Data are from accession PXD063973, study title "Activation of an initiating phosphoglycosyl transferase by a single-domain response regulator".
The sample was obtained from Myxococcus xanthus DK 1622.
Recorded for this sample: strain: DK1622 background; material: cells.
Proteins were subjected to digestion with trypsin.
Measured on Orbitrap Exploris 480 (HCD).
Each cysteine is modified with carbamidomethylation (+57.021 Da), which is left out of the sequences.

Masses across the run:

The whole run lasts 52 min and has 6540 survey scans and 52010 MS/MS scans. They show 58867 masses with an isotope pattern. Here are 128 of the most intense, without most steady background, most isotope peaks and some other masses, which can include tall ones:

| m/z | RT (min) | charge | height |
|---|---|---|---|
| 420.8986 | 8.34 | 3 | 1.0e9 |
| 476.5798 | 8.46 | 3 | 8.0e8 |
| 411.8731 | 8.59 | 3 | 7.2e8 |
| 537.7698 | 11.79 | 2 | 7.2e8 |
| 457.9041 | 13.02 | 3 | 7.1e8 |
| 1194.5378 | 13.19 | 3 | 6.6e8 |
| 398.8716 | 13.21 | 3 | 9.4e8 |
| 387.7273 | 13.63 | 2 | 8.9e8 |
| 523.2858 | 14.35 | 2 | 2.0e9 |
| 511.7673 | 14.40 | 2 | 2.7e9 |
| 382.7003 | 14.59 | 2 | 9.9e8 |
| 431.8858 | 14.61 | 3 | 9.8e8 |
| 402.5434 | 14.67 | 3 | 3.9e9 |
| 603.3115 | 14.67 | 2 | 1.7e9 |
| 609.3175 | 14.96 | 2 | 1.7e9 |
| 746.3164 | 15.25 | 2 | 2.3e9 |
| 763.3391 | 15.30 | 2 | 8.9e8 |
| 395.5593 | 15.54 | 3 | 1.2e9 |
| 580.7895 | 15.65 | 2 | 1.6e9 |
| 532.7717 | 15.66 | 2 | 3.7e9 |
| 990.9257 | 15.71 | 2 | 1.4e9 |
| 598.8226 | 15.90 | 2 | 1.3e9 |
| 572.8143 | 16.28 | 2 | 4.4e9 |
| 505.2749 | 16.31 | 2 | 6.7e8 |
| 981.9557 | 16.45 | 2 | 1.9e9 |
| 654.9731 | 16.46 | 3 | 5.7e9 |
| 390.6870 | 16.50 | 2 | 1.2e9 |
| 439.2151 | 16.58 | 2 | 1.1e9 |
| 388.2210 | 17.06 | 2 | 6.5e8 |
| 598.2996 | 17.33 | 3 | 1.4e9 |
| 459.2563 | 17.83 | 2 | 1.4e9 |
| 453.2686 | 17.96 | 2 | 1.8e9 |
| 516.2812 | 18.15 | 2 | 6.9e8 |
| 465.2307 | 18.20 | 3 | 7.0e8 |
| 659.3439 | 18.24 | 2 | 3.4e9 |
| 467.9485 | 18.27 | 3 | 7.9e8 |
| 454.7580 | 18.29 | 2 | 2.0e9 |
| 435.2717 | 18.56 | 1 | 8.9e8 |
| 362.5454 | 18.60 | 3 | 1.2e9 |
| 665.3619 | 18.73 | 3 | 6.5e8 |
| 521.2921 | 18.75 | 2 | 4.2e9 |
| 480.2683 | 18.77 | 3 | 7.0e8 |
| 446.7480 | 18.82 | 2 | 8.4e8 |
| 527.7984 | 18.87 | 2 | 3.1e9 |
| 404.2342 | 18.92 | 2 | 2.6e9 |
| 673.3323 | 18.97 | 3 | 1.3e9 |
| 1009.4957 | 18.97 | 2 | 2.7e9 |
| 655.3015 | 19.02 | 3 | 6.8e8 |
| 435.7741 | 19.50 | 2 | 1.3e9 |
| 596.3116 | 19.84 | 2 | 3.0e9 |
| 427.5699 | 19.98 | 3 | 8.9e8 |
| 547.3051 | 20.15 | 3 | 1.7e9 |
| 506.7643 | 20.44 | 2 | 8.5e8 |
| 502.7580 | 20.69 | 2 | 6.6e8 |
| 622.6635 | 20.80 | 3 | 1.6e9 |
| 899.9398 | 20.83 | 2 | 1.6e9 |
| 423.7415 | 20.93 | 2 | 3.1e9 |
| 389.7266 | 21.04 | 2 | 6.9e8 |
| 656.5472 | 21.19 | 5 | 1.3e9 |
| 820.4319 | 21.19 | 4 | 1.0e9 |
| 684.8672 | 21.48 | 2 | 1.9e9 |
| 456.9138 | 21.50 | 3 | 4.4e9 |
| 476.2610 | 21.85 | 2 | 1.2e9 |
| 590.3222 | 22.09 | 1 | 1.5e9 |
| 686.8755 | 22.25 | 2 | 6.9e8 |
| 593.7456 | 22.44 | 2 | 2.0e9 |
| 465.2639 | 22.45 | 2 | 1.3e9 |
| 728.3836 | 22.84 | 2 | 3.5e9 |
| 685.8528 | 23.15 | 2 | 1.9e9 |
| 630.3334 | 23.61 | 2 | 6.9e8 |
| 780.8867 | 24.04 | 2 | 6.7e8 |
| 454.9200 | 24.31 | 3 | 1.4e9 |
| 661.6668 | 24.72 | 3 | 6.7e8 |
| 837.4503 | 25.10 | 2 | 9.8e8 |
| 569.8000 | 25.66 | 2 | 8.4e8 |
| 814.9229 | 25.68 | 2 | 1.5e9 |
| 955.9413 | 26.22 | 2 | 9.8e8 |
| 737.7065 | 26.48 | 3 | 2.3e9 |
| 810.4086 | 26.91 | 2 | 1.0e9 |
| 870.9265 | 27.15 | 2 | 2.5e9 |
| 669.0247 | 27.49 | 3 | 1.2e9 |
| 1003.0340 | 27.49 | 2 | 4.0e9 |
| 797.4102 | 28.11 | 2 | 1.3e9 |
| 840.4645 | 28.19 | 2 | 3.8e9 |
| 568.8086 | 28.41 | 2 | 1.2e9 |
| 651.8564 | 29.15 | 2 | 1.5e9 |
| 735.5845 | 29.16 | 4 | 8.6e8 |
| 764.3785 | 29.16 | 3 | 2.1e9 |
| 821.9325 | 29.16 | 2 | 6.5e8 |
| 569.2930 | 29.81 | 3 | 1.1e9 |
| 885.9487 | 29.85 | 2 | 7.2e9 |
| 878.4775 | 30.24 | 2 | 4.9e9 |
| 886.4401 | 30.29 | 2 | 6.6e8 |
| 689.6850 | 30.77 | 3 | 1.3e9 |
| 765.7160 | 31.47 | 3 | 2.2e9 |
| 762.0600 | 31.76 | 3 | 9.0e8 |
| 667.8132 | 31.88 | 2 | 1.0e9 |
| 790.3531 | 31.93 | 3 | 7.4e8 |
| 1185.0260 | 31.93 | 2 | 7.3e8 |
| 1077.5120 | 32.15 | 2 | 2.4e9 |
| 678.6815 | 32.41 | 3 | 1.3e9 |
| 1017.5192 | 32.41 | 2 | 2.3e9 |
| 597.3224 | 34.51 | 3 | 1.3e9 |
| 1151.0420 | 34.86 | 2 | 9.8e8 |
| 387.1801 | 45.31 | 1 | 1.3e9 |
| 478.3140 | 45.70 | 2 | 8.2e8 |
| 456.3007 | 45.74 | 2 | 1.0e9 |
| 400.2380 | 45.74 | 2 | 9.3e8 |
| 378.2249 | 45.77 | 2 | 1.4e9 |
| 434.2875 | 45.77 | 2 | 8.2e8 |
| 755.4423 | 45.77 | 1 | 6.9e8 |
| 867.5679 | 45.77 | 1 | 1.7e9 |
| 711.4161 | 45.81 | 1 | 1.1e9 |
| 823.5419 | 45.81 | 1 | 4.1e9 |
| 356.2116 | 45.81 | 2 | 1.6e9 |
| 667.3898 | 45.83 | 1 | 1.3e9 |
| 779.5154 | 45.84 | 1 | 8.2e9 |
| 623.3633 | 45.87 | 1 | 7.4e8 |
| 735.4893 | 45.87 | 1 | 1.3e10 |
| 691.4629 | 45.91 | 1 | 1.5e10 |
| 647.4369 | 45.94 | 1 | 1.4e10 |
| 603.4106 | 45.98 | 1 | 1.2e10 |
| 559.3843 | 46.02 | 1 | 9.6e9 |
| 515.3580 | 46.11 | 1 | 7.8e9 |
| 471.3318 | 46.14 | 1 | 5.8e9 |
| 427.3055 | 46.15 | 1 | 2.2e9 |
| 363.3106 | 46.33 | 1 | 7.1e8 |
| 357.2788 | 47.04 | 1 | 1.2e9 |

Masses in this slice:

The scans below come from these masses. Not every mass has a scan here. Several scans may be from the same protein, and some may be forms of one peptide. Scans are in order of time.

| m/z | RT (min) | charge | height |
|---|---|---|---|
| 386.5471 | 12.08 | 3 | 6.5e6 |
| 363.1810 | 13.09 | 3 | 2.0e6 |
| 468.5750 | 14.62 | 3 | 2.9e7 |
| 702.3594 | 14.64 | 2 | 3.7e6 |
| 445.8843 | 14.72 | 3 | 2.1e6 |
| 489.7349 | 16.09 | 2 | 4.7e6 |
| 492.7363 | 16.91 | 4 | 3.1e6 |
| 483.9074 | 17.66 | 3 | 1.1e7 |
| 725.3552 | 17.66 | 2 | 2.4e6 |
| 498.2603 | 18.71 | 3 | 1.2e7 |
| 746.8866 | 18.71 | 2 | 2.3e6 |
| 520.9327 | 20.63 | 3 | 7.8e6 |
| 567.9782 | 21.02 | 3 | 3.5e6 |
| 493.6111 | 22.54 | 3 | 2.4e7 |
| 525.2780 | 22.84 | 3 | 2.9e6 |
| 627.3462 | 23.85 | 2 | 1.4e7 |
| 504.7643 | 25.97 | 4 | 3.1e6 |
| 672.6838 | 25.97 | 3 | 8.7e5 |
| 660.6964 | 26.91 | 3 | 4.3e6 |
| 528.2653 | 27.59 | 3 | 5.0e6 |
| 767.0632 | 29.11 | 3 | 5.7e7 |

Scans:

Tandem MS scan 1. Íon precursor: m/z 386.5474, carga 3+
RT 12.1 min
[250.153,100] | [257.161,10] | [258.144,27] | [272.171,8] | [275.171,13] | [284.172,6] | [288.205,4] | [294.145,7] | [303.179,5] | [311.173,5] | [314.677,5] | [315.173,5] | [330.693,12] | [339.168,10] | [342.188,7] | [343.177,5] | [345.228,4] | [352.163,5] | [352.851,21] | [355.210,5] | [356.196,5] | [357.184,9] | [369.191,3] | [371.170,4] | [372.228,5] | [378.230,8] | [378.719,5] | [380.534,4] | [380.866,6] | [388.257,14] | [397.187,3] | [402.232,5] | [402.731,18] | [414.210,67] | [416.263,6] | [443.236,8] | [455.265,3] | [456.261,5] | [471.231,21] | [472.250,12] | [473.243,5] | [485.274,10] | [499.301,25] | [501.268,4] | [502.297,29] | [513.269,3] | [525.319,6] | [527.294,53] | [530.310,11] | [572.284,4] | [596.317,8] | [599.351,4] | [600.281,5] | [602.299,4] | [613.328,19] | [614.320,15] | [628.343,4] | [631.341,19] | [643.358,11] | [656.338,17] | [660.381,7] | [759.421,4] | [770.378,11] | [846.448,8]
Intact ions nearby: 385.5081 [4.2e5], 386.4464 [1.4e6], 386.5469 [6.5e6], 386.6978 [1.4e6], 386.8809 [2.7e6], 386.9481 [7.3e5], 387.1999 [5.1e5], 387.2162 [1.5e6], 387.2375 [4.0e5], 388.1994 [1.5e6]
What each peak is: {"y2": 275.171, "y3": 388.257, "y4": 502.297, "y5": 631.341, "b3": 357.184, "b4": 414.210, "b5": 527.294, "b6": 656.338, "b7": 770.378, "y2-H2O": 257.161, "y2-NH3": 258.144, "y4-NH3": 485.274, "y5-H2O": 613.328, "y5-NH3": 614.320, "b4-NH3": 397.187, "a5": 499.301, "a6": 628.343}
Peptide call: AREGLENLQK
Probability: 99%
Likely also present: ARNEEPSYAGLAHK/4 at m/z 386.45, with y2 284.172, b3 342.188, y3 355.210, b4 471.231, y8 846.448

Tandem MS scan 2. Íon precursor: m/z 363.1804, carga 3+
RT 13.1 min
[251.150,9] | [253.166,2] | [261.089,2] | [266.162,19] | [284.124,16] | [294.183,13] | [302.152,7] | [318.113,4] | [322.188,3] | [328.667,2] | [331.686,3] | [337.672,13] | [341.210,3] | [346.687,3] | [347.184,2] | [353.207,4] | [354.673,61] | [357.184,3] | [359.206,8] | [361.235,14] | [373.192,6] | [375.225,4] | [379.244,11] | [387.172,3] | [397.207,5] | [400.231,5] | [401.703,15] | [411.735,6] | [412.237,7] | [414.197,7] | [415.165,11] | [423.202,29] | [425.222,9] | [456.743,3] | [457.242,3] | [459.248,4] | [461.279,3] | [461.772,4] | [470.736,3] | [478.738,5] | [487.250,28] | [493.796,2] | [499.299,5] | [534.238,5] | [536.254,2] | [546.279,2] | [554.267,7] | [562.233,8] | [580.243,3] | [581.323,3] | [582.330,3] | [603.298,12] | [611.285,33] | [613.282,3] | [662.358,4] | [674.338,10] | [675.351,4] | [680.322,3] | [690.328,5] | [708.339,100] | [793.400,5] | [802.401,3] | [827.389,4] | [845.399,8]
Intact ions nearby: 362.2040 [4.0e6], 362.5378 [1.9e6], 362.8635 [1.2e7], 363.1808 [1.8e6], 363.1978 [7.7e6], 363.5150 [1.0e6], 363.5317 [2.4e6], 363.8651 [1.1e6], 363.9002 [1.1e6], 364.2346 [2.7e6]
What each peak is: {"y2": 322.188, "y3": 459.248, "y4": 546.279, "y5": 603.298, "y5^2+": 302.152, "y6": 674.338, "y6^2+": 337.672, "y7^2+": 373.192, "y8": 802.401, "y8^2+": 401.703, "b5": 414.197, "y6-H2O^2+": 328.667, "b8-H2O": 611.285}
Peptide call: GDLGAAGSHFR
Probability: 99%
Likely also present: IKHPGEMFK/3 at m/z 362.86, with y2 294.183, b3 379.244, y3 425.222, y4 554.267, b6 662.358, y6 708.339, b7 793.400, y7 845.399

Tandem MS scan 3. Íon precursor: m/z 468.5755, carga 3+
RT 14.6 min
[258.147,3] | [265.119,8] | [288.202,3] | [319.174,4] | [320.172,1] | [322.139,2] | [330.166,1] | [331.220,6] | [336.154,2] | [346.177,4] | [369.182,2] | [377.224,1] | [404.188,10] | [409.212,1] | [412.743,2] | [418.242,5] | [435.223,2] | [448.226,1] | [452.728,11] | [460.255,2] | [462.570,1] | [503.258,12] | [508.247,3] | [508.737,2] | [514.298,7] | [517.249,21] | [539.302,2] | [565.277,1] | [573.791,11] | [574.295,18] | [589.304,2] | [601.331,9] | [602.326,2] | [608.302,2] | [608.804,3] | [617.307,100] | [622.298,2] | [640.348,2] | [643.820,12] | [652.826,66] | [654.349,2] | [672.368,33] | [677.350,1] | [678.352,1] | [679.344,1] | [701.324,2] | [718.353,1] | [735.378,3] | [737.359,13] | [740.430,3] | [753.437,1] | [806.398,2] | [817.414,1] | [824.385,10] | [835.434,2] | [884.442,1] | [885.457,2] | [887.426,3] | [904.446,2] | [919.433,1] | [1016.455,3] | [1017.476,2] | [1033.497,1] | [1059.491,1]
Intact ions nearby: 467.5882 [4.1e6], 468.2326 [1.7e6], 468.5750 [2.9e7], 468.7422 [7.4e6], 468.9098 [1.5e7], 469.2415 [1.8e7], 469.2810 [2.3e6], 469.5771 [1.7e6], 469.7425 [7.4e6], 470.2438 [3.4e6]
What each peak is: {"y2": 331.220, "y4": 589.304, "y5": 718.353, "y6": 817.414, "y6^2+": 409.212, "y7": 904.446, "y7^2+": 452.728, "y8": 1033.497, "y8^2+": 517.249, "y9^2+": 573.791, "y10^2+": 617.307, "y11^2+": 652.826, "b3": 258.147, "y5-NH3": 701.324, "y7-NH3": 887.426, "y8-NH3": 1016.455, "y8-H2O^2+": 508.247, "y8-NH3^2+": 508.737, "y9-NH3^2+": 565.277, "y10-H2O^2+": 608.302, "y11-H2O^2+": 643.820, "precursor-H2O^3+": 462.570, "int SIE": 330.166, "y10-H2O^2+ 13C": 608.804}
Peptide call: VASIESVEEERR
Probability: 99%

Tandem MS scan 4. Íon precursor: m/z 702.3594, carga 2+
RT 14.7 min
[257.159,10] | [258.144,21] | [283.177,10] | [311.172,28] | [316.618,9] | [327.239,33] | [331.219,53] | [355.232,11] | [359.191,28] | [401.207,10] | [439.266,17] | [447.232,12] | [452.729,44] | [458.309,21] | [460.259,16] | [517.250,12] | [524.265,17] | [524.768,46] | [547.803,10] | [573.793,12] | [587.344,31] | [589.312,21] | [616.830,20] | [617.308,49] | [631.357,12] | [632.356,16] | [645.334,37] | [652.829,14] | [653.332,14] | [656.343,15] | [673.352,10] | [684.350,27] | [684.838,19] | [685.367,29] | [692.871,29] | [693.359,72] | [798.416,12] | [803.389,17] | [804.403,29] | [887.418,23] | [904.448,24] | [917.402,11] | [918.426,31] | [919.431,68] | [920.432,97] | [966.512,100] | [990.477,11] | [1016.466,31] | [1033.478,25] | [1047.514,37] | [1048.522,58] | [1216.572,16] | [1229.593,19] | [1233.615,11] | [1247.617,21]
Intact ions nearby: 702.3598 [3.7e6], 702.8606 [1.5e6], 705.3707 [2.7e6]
The same neutral mass as scan 3, at another charge and at about the same time. The peaks in common include scan 3's y4, y7, y7^2+, y8, y8^2+, y9^2+, y10^2+ and y11^2+.
What each peak is: {"y2": 331.219, "y3": 460.259, "y4": 589.312, "y7": 904.448, "y7^2+": 452.729, "y8": 1033.478, "y8^2+": 517.250, "y9^2+": 573.793, "y10": 1233.615, "y10^2+": 617.308, "y11^2+": 652.829, "b3": 258.144, "b11": 1229.593, "y7-NH3": 887.418, "y8-NH3": 1016.466, "y10-NH3": 1216.572, "precursor-H2O^2+": 693.359, "y11^2+ 13C": 653.332}
Peptide call: VASIESVEEERR
Probability: 99%

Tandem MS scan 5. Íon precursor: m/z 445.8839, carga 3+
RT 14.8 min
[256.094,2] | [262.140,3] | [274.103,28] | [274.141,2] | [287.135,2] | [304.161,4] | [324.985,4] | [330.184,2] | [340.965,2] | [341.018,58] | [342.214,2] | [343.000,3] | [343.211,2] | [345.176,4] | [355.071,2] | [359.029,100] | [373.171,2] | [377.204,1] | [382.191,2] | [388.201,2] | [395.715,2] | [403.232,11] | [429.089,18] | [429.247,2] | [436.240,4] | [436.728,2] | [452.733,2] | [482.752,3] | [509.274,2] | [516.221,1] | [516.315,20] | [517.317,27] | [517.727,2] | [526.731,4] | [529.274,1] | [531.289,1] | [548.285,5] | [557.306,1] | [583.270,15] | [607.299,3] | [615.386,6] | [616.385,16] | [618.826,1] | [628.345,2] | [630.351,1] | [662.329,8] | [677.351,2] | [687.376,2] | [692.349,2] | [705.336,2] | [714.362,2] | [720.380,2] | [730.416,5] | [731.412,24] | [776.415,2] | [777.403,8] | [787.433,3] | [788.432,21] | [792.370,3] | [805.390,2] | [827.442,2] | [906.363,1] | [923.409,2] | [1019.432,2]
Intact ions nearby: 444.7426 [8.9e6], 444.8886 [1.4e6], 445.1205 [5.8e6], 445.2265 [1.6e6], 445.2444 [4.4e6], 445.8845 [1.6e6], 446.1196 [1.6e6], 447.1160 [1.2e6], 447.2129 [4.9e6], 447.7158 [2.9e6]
What each peak is: {"y2": 262.140, "y6^2+": 382.191, "y7": 923.409, "y8^2+": 526.731, "y9^2+": 583.270, "y8-H2O^2+": 517.727}
Peptide call: AVLECDRVMDK
Probability: 90%
Likely also present: TGDVLVER/2 at m/z 444.74, with b3 274.103, y2 304.161, b4 373.171, y3 403.232, y4 516.315, y5 615.386, y6 730.416, y7 787.433

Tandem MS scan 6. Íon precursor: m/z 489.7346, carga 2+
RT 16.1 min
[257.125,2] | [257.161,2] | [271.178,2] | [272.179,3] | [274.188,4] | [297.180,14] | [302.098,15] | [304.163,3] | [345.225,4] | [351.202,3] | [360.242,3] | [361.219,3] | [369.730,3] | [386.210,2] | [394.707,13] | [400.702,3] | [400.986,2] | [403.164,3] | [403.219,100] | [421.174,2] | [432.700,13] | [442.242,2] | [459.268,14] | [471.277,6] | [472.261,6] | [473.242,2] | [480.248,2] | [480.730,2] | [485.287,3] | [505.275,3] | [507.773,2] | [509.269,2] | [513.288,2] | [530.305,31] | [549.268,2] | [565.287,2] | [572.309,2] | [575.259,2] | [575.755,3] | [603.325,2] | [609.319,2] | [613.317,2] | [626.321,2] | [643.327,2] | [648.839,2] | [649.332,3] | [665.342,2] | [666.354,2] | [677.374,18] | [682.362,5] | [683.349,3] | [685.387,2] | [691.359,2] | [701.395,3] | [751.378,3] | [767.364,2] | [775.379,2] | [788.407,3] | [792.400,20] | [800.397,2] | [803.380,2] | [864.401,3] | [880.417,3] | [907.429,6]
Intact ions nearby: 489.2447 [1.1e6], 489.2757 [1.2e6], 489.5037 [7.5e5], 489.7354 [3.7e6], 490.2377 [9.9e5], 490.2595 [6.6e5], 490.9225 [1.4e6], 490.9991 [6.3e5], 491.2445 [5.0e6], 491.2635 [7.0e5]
What each peak is: {"y2": 274.188, "y3": 345.225, "y4": 459.268, "y5": 530.305, "y6": 677.374, "y7": 792.400, "y8": 907.429, "b3": 302.098, "y2-NH3": 257.161, "y4-NH3": 442.242, "y7-NH3": 775.379, "precursor-H2O^2+": 480.730, "int ANA": 257.125}
Peptide call: ADDFANAVR
Probability: 99%

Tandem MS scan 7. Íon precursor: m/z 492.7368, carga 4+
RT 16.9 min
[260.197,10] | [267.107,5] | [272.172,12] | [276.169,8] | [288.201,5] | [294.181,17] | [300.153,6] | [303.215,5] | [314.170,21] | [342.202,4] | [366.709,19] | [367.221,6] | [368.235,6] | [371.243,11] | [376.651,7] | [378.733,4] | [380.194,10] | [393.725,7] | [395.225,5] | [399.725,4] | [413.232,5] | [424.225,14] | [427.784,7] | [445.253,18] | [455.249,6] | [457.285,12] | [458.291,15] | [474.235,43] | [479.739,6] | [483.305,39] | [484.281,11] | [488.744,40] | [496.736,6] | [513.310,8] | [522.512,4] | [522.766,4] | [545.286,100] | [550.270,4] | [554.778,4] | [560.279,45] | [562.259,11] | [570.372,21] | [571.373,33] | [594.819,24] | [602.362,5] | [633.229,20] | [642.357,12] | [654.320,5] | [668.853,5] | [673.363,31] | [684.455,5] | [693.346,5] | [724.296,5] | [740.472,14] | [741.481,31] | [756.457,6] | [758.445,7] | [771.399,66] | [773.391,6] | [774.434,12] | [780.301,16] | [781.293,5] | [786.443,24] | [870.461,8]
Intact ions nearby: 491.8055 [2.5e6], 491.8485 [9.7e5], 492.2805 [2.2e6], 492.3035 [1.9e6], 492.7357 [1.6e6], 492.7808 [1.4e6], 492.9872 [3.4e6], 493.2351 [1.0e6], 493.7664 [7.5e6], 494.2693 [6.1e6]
What each peak is: {"y6^2+": 366.709, "y7^2+": 424.225, "y8^2+": 488.744, "y9^2+": 545.286, "y10^2+": 594.819, "b5": 633.229, "b6": 780.301, "y8-H2O^2+": 479.739, "int VLE": 342.202}
Peptide call: NKDCDFVLEDQSVSRR
Probability: 90%

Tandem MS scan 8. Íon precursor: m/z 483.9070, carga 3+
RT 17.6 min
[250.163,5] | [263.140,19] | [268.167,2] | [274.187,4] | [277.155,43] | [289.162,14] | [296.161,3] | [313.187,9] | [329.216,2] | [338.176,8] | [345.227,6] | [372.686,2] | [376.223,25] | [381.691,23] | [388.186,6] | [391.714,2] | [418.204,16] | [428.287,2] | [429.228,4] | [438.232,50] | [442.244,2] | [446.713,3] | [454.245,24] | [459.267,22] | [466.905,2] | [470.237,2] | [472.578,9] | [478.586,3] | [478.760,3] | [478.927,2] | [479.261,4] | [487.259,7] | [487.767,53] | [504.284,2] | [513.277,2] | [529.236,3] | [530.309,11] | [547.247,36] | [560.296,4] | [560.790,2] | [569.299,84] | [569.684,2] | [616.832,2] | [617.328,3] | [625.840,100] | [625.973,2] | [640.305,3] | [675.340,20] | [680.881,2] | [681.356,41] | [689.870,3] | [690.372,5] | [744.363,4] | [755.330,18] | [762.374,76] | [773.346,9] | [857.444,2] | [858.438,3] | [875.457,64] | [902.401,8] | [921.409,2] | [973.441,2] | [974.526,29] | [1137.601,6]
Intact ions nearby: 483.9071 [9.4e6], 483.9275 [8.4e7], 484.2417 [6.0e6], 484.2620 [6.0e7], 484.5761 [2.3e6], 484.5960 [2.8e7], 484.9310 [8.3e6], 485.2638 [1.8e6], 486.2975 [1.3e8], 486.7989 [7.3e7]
Against scan 6, the neutral mass is about 471.24 Da heavier. Shared peaks include that scan's y2, y3, y4 and y5. Shifted by that mass: scan 6's b3 to 773.346 (b7 here).
What each peak is: {"y2": 274.187, "y3": 345.227, "y4": 459.267, "y5": 530.309, "y11^2+": 617.328, "b7": 773.346, "y4-NH3": 442.244, "y5-NH3": 513.277, "y7-NH3^2+": 388.186, "b4-H2O": 454.245, "b5-H2O^2+": 263.140, "b6-H2O": 640.305, "b7-H2O": 755.330, "b8-H2O": 902.401, "b9-H2O": 973.441}
Peptide call: ESVRADDFANAVR
Probability: 99%
Likely also present: AQIYVLSKEEGGR/3 at m/z 483.93, with y3 289.162, b3 313.187, y4 418.204, y5 547.247, y7 762.374, y8 875.457, y9 974.526, y10 1137.601

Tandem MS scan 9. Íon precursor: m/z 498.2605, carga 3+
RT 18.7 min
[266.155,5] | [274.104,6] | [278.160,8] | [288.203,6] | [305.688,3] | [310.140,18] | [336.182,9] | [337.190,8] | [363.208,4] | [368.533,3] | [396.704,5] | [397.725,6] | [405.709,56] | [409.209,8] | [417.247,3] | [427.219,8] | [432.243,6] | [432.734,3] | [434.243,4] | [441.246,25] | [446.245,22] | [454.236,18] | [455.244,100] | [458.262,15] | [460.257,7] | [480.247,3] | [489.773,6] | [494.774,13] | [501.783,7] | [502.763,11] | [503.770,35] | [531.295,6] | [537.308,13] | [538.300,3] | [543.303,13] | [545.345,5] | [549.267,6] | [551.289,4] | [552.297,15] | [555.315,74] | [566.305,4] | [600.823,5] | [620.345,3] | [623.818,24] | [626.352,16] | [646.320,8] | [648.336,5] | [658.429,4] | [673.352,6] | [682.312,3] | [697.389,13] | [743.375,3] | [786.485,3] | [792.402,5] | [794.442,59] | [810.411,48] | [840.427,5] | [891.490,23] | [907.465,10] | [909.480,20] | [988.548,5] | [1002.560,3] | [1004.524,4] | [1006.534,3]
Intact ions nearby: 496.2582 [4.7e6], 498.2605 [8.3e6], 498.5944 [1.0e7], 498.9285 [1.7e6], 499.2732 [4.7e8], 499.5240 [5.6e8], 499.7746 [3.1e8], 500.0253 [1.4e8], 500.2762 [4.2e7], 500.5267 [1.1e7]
What each peak is: {"y2": 288.203, "y3": 417.247, "y4": 545.345, "y5": 658.429, "y6": 786.485, "y8": 1002.560, "y8^2+": 501.783, "y9^2+": 566.305, "y10^2+": 623.818, "y11^2+": 673.352}
Peptide call: FVDESEQIKELR
Probability: 90%

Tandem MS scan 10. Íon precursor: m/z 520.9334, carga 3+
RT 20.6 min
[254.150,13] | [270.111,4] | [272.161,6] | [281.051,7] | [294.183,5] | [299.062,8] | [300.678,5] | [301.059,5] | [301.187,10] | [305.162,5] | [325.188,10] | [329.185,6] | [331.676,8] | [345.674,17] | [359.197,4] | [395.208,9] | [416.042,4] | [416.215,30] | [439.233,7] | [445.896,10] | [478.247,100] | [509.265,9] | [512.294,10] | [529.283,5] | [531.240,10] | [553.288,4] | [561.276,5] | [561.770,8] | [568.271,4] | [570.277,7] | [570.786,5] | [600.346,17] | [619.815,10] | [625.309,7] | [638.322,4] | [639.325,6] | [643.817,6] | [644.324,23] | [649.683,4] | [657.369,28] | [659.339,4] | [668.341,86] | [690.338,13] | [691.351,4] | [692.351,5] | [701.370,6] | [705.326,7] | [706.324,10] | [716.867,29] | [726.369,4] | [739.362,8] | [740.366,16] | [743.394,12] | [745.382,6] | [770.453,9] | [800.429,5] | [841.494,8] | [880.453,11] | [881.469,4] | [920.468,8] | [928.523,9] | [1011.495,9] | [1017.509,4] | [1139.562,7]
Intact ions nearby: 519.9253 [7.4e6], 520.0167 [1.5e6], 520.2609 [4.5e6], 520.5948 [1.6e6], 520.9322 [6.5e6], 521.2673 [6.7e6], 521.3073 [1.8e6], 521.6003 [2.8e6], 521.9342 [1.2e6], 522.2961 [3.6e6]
What each peak is: {"y3": 359.197, "y4": 416.215, "y5": 531.240, "y6": 644.324, "y7": 743.394, "y8": 880.453, "y9": 1011.495, "y10": 1139.562, "y10^2+": 570.277, "y11^2+": 619.815, "y12^2+": 668.341, "y12^3+": 445.896, "y13^2+": 716.867, "y13^3+": 478.247, "y14^2+": 745.382, "y7-NH3": 726.369, "y10-H2O^2+": 561.276, "y10-NH3^2+": 561.770, "y12-H2O^2+": 659.339, "b4-H2O": 305.162, "int DGP": 270.111, "int PPV": 294.183, "int PVQ": 325.188, "int PPVQMH": 690.338}
Peptide call: AGPPVQMHVLDGPDK
Probability: 99%
Likely also present: LSALGPGGLTR/2 at m/z 521.31, with b3 272.161, y6 600.346, y7 657.369, y8 770.453, y9 841.494, y10 928.523

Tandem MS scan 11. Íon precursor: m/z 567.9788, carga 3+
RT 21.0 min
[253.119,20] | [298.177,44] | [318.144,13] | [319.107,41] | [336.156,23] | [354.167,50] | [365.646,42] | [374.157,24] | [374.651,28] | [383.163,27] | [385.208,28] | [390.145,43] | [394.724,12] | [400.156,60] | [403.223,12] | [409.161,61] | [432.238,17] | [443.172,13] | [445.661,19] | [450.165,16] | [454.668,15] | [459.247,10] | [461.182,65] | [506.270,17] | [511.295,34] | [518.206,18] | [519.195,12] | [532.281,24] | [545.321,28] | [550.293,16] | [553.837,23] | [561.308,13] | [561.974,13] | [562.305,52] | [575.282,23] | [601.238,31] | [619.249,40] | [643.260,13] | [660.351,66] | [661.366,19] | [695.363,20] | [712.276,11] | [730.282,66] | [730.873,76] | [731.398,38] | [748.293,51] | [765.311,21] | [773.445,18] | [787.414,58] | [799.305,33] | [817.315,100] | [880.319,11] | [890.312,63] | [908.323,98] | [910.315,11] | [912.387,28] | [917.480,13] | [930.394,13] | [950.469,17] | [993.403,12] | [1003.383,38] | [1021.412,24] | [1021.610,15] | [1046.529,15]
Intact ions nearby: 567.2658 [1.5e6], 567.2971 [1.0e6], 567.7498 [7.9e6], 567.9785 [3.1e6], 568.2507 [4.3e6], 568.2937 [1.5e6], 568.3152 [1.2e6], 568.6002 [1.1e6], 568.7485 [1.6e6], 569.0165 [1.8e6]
What each peak is: {"y3": 432.238, "y4": 545.321, "y5": 660.351, "y6^2+": 394.724, "y7": 917.480, "y7^2+": 459.247, "y8": 1046.529, "y11^2+": 695.363, "y12^2+": 730.873, "y13^2+": 787.414, "precursor-H2O^3+": 561.974, "precursor-NH3^3+": 562.305}
Peptide call: KLATELEEKDIAWR
Probability: 99%

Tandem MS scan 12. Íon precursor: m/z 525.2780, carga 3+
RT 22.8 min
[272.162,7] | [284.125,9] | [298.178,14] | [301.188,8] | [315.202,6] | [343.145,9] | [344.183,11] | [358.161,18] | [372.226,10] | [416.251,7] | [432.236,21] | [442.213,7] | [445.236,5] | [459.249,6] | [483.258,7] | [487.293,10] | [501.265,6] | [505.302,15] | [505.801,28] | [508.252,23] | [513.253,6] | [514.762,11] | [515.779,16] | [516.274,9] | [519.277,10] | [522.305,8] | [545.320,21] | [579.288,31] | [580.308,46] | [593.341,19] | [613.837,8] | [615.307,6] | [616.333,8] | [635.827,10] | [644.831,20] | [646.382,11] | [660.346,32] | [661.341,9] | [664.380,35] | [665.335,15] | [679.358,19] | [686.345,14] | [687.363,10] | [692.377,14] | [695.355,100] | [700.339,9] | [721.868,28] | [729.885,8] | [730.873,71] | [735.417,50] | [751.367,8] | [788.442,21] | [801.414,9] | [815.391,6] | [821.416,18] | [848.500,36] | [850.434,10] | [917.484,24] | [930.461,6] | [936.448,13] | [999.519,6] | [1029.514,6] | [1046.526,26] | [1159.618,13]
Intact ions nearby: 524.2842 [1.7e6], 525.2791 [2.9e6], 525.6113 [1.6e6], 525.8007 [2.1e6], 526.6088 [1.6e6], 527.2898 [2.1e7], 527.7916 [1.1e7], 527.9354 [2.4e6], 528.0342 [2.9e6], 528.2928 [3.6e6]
Relative to scan 11, the neutral mass is about 128.10 Da lighter. Shared peaks include that scan's y3, y4, y5, y7, y7^2+, y8, y11^2+ and y12^2+.
What each peak is: {"y3": 432.236, "y4": 545.320, "y5": 660.346, "y6": 788.442, "y7": 917.484, "y7^2+": 459.249, "y8": 1046.526, "y9": 1159.618, "y9^2+": 580.308, "y10^2+": 644.831, "y11^2+": 695.355, "y12^2+": 730.873, "b9": 1029.514, "y8-H2O^2+": 514.762, "y10-H2O^2+": 635.827, "y11-H2O^2+": 686.345, "y12-H2O^2+": 721.868, "precursor-H2O^3+": 519.277, "int TEL": 344.183}
Peptide call: LATELEEKDIAWR
Probability: 99%
Likely also present: GAMTVALEGGAEATKAP/3 at m/z 525.27, with y3 315.202, y4 416.251, y6 616.333, y9 801.414

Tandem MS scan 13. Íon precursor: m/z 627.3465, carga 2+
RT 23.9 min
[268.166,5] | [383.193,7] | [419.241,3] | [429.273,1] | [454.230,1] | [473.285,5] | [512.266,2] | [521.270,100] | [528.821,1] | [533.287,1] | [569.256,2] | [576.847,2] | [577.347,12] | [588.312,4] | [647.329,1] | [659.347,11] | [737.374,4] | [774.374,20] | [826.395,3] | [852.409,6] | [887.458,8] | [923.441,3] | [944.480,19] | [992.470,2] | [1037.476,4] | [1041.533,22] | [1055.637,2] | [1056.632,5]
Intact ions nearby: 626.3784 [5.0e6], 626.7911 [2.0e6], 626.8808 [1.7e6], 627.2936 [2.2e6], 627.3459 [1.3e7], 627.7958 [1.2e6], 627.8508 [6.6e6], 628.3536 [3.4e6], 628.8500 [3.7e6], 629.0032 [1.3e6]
What each peak is: {"y4": 473.285, "y5": 588.312, "y6": 659.347, "y7": 774.374, "y8": 887.458, "y9": 944.480, "y10": 1041.533, "y10^2+": 521.270, "y10-H2O^2+": 512.266, "int PGI": 268.166, "int PGID": 383.193, "int PGIDA": 454.230, "int PGIDAD": 569.256}
Peptide call: LVPGIDADNLAR
Probability: 99%

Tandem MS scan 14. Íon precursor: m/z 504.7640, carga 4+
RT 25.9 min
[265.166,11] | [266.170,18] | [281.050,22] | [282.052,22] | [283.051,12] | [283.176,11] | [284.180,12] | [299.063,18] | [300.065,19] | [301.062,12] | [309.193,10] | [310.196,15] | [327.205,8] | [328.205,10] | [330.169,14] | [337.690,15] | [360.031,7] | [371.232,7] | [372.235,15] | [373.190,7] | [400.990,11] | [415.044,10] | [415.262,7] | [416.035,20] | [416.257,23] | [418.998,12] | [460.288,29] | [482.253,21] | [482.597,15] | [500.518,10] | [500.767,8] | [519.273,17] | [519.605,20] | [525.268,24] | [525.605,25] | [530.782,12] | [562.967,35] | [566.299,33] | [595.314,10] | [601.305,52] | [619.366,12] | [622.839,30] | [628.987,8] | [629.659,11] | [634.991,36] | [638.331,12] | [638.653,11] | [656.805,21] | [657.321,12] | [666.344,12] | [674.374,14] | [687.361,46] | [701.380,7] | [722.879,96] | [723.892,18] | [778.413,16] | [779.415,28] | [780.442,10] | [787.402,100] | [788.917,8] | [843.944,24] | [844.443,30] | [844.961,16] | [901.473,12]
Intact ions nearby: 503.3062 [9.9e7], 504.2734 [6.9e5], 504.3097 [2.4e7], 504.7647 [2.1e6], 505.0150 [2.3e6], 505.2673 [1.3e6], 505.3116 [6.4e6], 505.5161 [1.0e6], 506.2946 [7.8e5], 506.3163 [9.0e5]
What each peak is: {"y9^2+": 530.782, "y10^2+": 566.299, "y11^2+": 622.839, "y12^2+": 687.361, "y13^2+": 722.879, "y13^3+": 482.253, "y14^2+": 787.402, "y14^3+": 525.268, "y15^2+": 843.944, "y15^3+": 562.967, "y16^2+": 901.473, "y16^3+": 601.305, "y17^3+": 634.991, "b3": 330.169, "y14^3+ 13C": 525.605, "y15^2+ 13C": 844.443}
Peptide call: LTDLEAELAKEAQDASRR
Probability: 99%

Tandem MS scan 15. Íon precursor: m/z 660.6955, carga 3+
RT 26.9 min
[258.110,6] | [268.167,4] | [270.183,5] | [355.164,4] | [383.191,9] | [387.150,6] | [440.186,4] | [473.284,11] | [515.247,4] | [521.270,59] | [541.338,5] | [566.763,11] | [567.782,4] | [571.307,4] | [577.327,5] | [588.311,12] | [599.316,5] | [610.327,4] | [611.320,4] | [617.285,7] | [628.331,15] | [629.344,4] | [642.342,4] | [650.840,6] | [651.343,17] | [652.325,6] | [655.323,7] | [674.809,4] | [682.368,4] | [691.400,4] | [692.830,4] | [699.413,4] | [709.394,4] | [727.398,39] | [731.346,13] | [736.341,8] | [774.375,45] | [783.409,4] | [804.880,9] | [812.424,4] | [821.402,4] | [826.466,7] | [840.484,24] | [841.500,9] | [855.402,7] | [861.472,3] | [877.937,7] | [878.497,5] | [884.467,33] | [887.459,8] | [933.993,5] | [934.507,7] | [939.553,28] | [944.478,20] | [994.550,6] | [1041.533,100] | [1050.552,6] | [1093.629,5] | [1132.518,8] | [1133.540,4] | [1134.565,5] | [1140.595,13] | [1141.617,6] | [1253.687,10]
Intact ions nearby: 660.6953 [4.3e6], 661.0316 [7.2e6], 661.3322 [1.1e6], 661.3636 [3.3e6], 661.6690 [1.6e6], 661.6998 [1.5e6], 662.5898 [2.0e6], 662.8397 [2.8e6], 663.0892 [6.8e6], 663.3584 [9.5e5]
Relative to scan 13, this peptide measures about 726.39 Da heavier. The peaks in common include scan 13's y4, y5, y7, y8, y9, y10 and y10^2+.
What each peak is: {"y4": 473.284, "y5": 588.311, "y7": 774.375, "y8": 887.459, "y9": 944.478, "y10": 1041.533, "y10^2+": 521.270, "y11": 1140.595, "y12": 1253.687, "y13^2+": 691.400, "y17^2+": 884.467, "y18^2+": 933.993, "b3": 270.183, "b7": 727.398, "b8": 840.484, "b9": 939.553, "b11": 1093.629, "b7-H2O": 709.394, "int GEA": 258.110, "int PGI": 268.167, "int PGID": 383.191, "int GEAE": 387.150}
Peptide call: LVGEAEKLVPGIDADNLAR
Probability: 99%

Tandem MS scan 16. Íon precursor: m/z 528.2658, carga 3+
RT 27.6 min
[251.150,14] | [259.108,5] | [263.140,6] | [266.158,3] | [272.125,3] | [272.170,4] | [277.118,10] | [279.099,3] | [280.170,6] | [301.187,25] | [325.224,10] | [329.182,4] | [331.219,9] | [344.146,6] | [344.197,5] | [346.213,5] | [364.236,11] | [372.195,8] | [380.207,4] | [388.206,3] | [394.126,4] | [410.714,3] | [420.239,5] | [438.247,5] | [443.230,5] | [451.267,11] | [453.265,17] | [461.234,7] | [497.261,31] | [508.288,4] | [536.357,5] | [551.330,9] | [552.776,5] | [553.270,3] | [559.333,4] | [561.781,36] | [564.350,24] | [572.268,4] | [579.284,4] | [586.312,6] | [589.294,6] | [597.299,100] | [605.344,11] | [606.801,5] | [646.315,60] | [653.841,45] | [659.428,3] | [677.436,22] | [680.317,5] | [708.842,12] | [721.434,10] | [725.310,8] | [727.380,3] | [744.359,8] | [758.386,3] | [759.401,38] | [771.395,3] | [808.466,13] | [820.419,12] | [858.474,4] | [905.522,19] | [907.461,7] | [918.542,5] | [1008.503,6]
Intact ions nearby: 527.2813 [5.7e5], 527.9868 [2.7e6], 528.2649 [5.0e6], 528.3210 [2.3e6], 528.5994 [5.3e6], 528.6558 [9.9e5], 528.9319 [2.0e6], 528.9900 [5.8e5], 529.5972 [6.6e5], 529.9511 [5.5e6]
What each peak is: {"y2": 331.219, "y4": 559.333, "y4^2+": 280.170, "y6^2+": 388.206, "y8^2+": 497.261, "y9^2+": 561.781, "y10^2+": 597.299, "y11^2+": 653.841, "y12^2+": 727.380, "b2": 277.118, "b4": 461.234, "y6-NH3": 758.386, "y9-H2O^2+": 552.776, "y9-NH3^2+": 553.270, "b2-H2O": 259.108, "b3-H2O": 372.195, "b4-H2O": 443.230, "b5-H2O": 572.268, "int AEA": 272.125, "int DVE": 344.146}
Peptide call: EFIAEAFTDVERR
Probability: 99%
Likely also present: TVLHLIPSGILHPGK/3 at m/z 527.99, with y3 301.187, y4 438.247, b4 451.267, y5 551.330, b5 564.350, b6 677.436, y7 721.434, y8 808.466, y9 905.522, b9 918.542

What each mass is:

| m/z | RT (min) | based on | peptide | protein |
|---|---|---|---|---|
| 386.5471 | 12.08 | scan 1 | AREGLENLQK | FHA domain/tetratricopeptide repeat protein (Q1D9D4) |
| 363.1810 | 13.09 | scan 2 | GDLGAAGSHFR | FHA domain/tetratricopeptide repeat protein (Q1D9D4) |
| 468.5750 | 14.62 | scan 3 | VASIESVEEERR | FHA domain/tetratricopeptide repeat protein (Q1D9D4) |
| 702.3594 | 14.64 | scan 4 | VASIESVEEERR | FHA domain/tetratricopeptide repeat protein (Q1D9D4) |
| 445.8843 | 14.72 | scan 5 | AVLECDRVMDK | FHA domain/tetratricopeptide repeat protein (Q1D9D4) |
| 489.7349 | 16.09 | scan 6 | ADDFANAVR | FHA domain/tetratricopeptide repeat protein (Q1D9D4) |
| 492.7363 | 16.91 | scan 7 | NKDCDFVLEDQSVSRR | FHA domain/tetratricopeptide repeat protein (Q1D9D4) |
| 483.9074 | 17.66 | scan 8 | ESVRADDFANAVR | FHA domain/tetratricopeptide repeat protein (Q1D9D4) |
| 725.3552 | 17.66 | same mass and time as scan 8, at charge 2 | ESVRADDFANAVR | FHA domain/tetratricopeptide repeat protein (Q1D9D4) |
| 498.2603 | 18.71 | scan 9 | FVDESEQIKELR | FHA domain/tetratricopeptide repeat protein (Q1D9D4) |
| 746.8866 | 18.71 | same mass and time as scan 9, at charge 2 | FVDESEQIKELR | FHA domain/tetratricopeptide repeat protein (Q1D9D4) |
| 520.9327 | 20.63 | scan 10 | AGPPVQMHVLDGPDK | FHA domain/tetratricopeptide repeat protein (Q1D9D4) |
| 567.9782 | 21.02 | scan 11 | KLATELEEKDIAWR | FHA domain/tetratricopeptide repeat protein (Q1D9D4) |
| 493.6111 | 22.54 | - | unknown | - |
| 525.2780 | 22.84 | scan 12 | LATELEEKDIAWR | FHA domain/tetratricopeptide repeat protein (Q1D9D4) |
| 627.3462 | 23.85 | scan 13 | LVPGIDADNLAR | FHA domain/tetratricopeptide repeat protein (Q1D9D4) |
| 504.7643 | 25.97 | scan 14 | LTDLEAELAKEAQDASRR | FHA domain/tetratricopeptide repeat protein (Q1D9D4) |
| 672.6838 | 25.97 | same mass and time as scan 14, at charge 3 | LTDLEAELAKEAQDASRR | FHA domain/tetratricopeptide repeat protein (Q1D9D4) |
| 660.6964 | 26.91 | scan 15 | LVGEAEKLVPGIDADNLAR | FHA domain/tetratricopeptide repeat protein (Q1D9D4) |
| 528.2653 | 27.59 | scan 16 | EFIAEAFTDVERR | FHA domain/tetratricopeptide repeat protein (Q1D9D4) |
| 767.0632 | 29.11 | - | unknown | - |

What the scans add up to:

- Scans 1, 2, 3, 4, 5, 6, 7, 8, 9, 10, 11, 12, 13, 14, 15 and 16: 15 peptides of FHA domain/tetratricopeptide repeat protein (MXAN_2520, Q1D9D4). These scans cover residues 78-89, 104-118, 134-149, 198-209, 348-379, 426-439, 474-491, 509-521, 530-540, 623-633 and 645-654 of its 704 residues.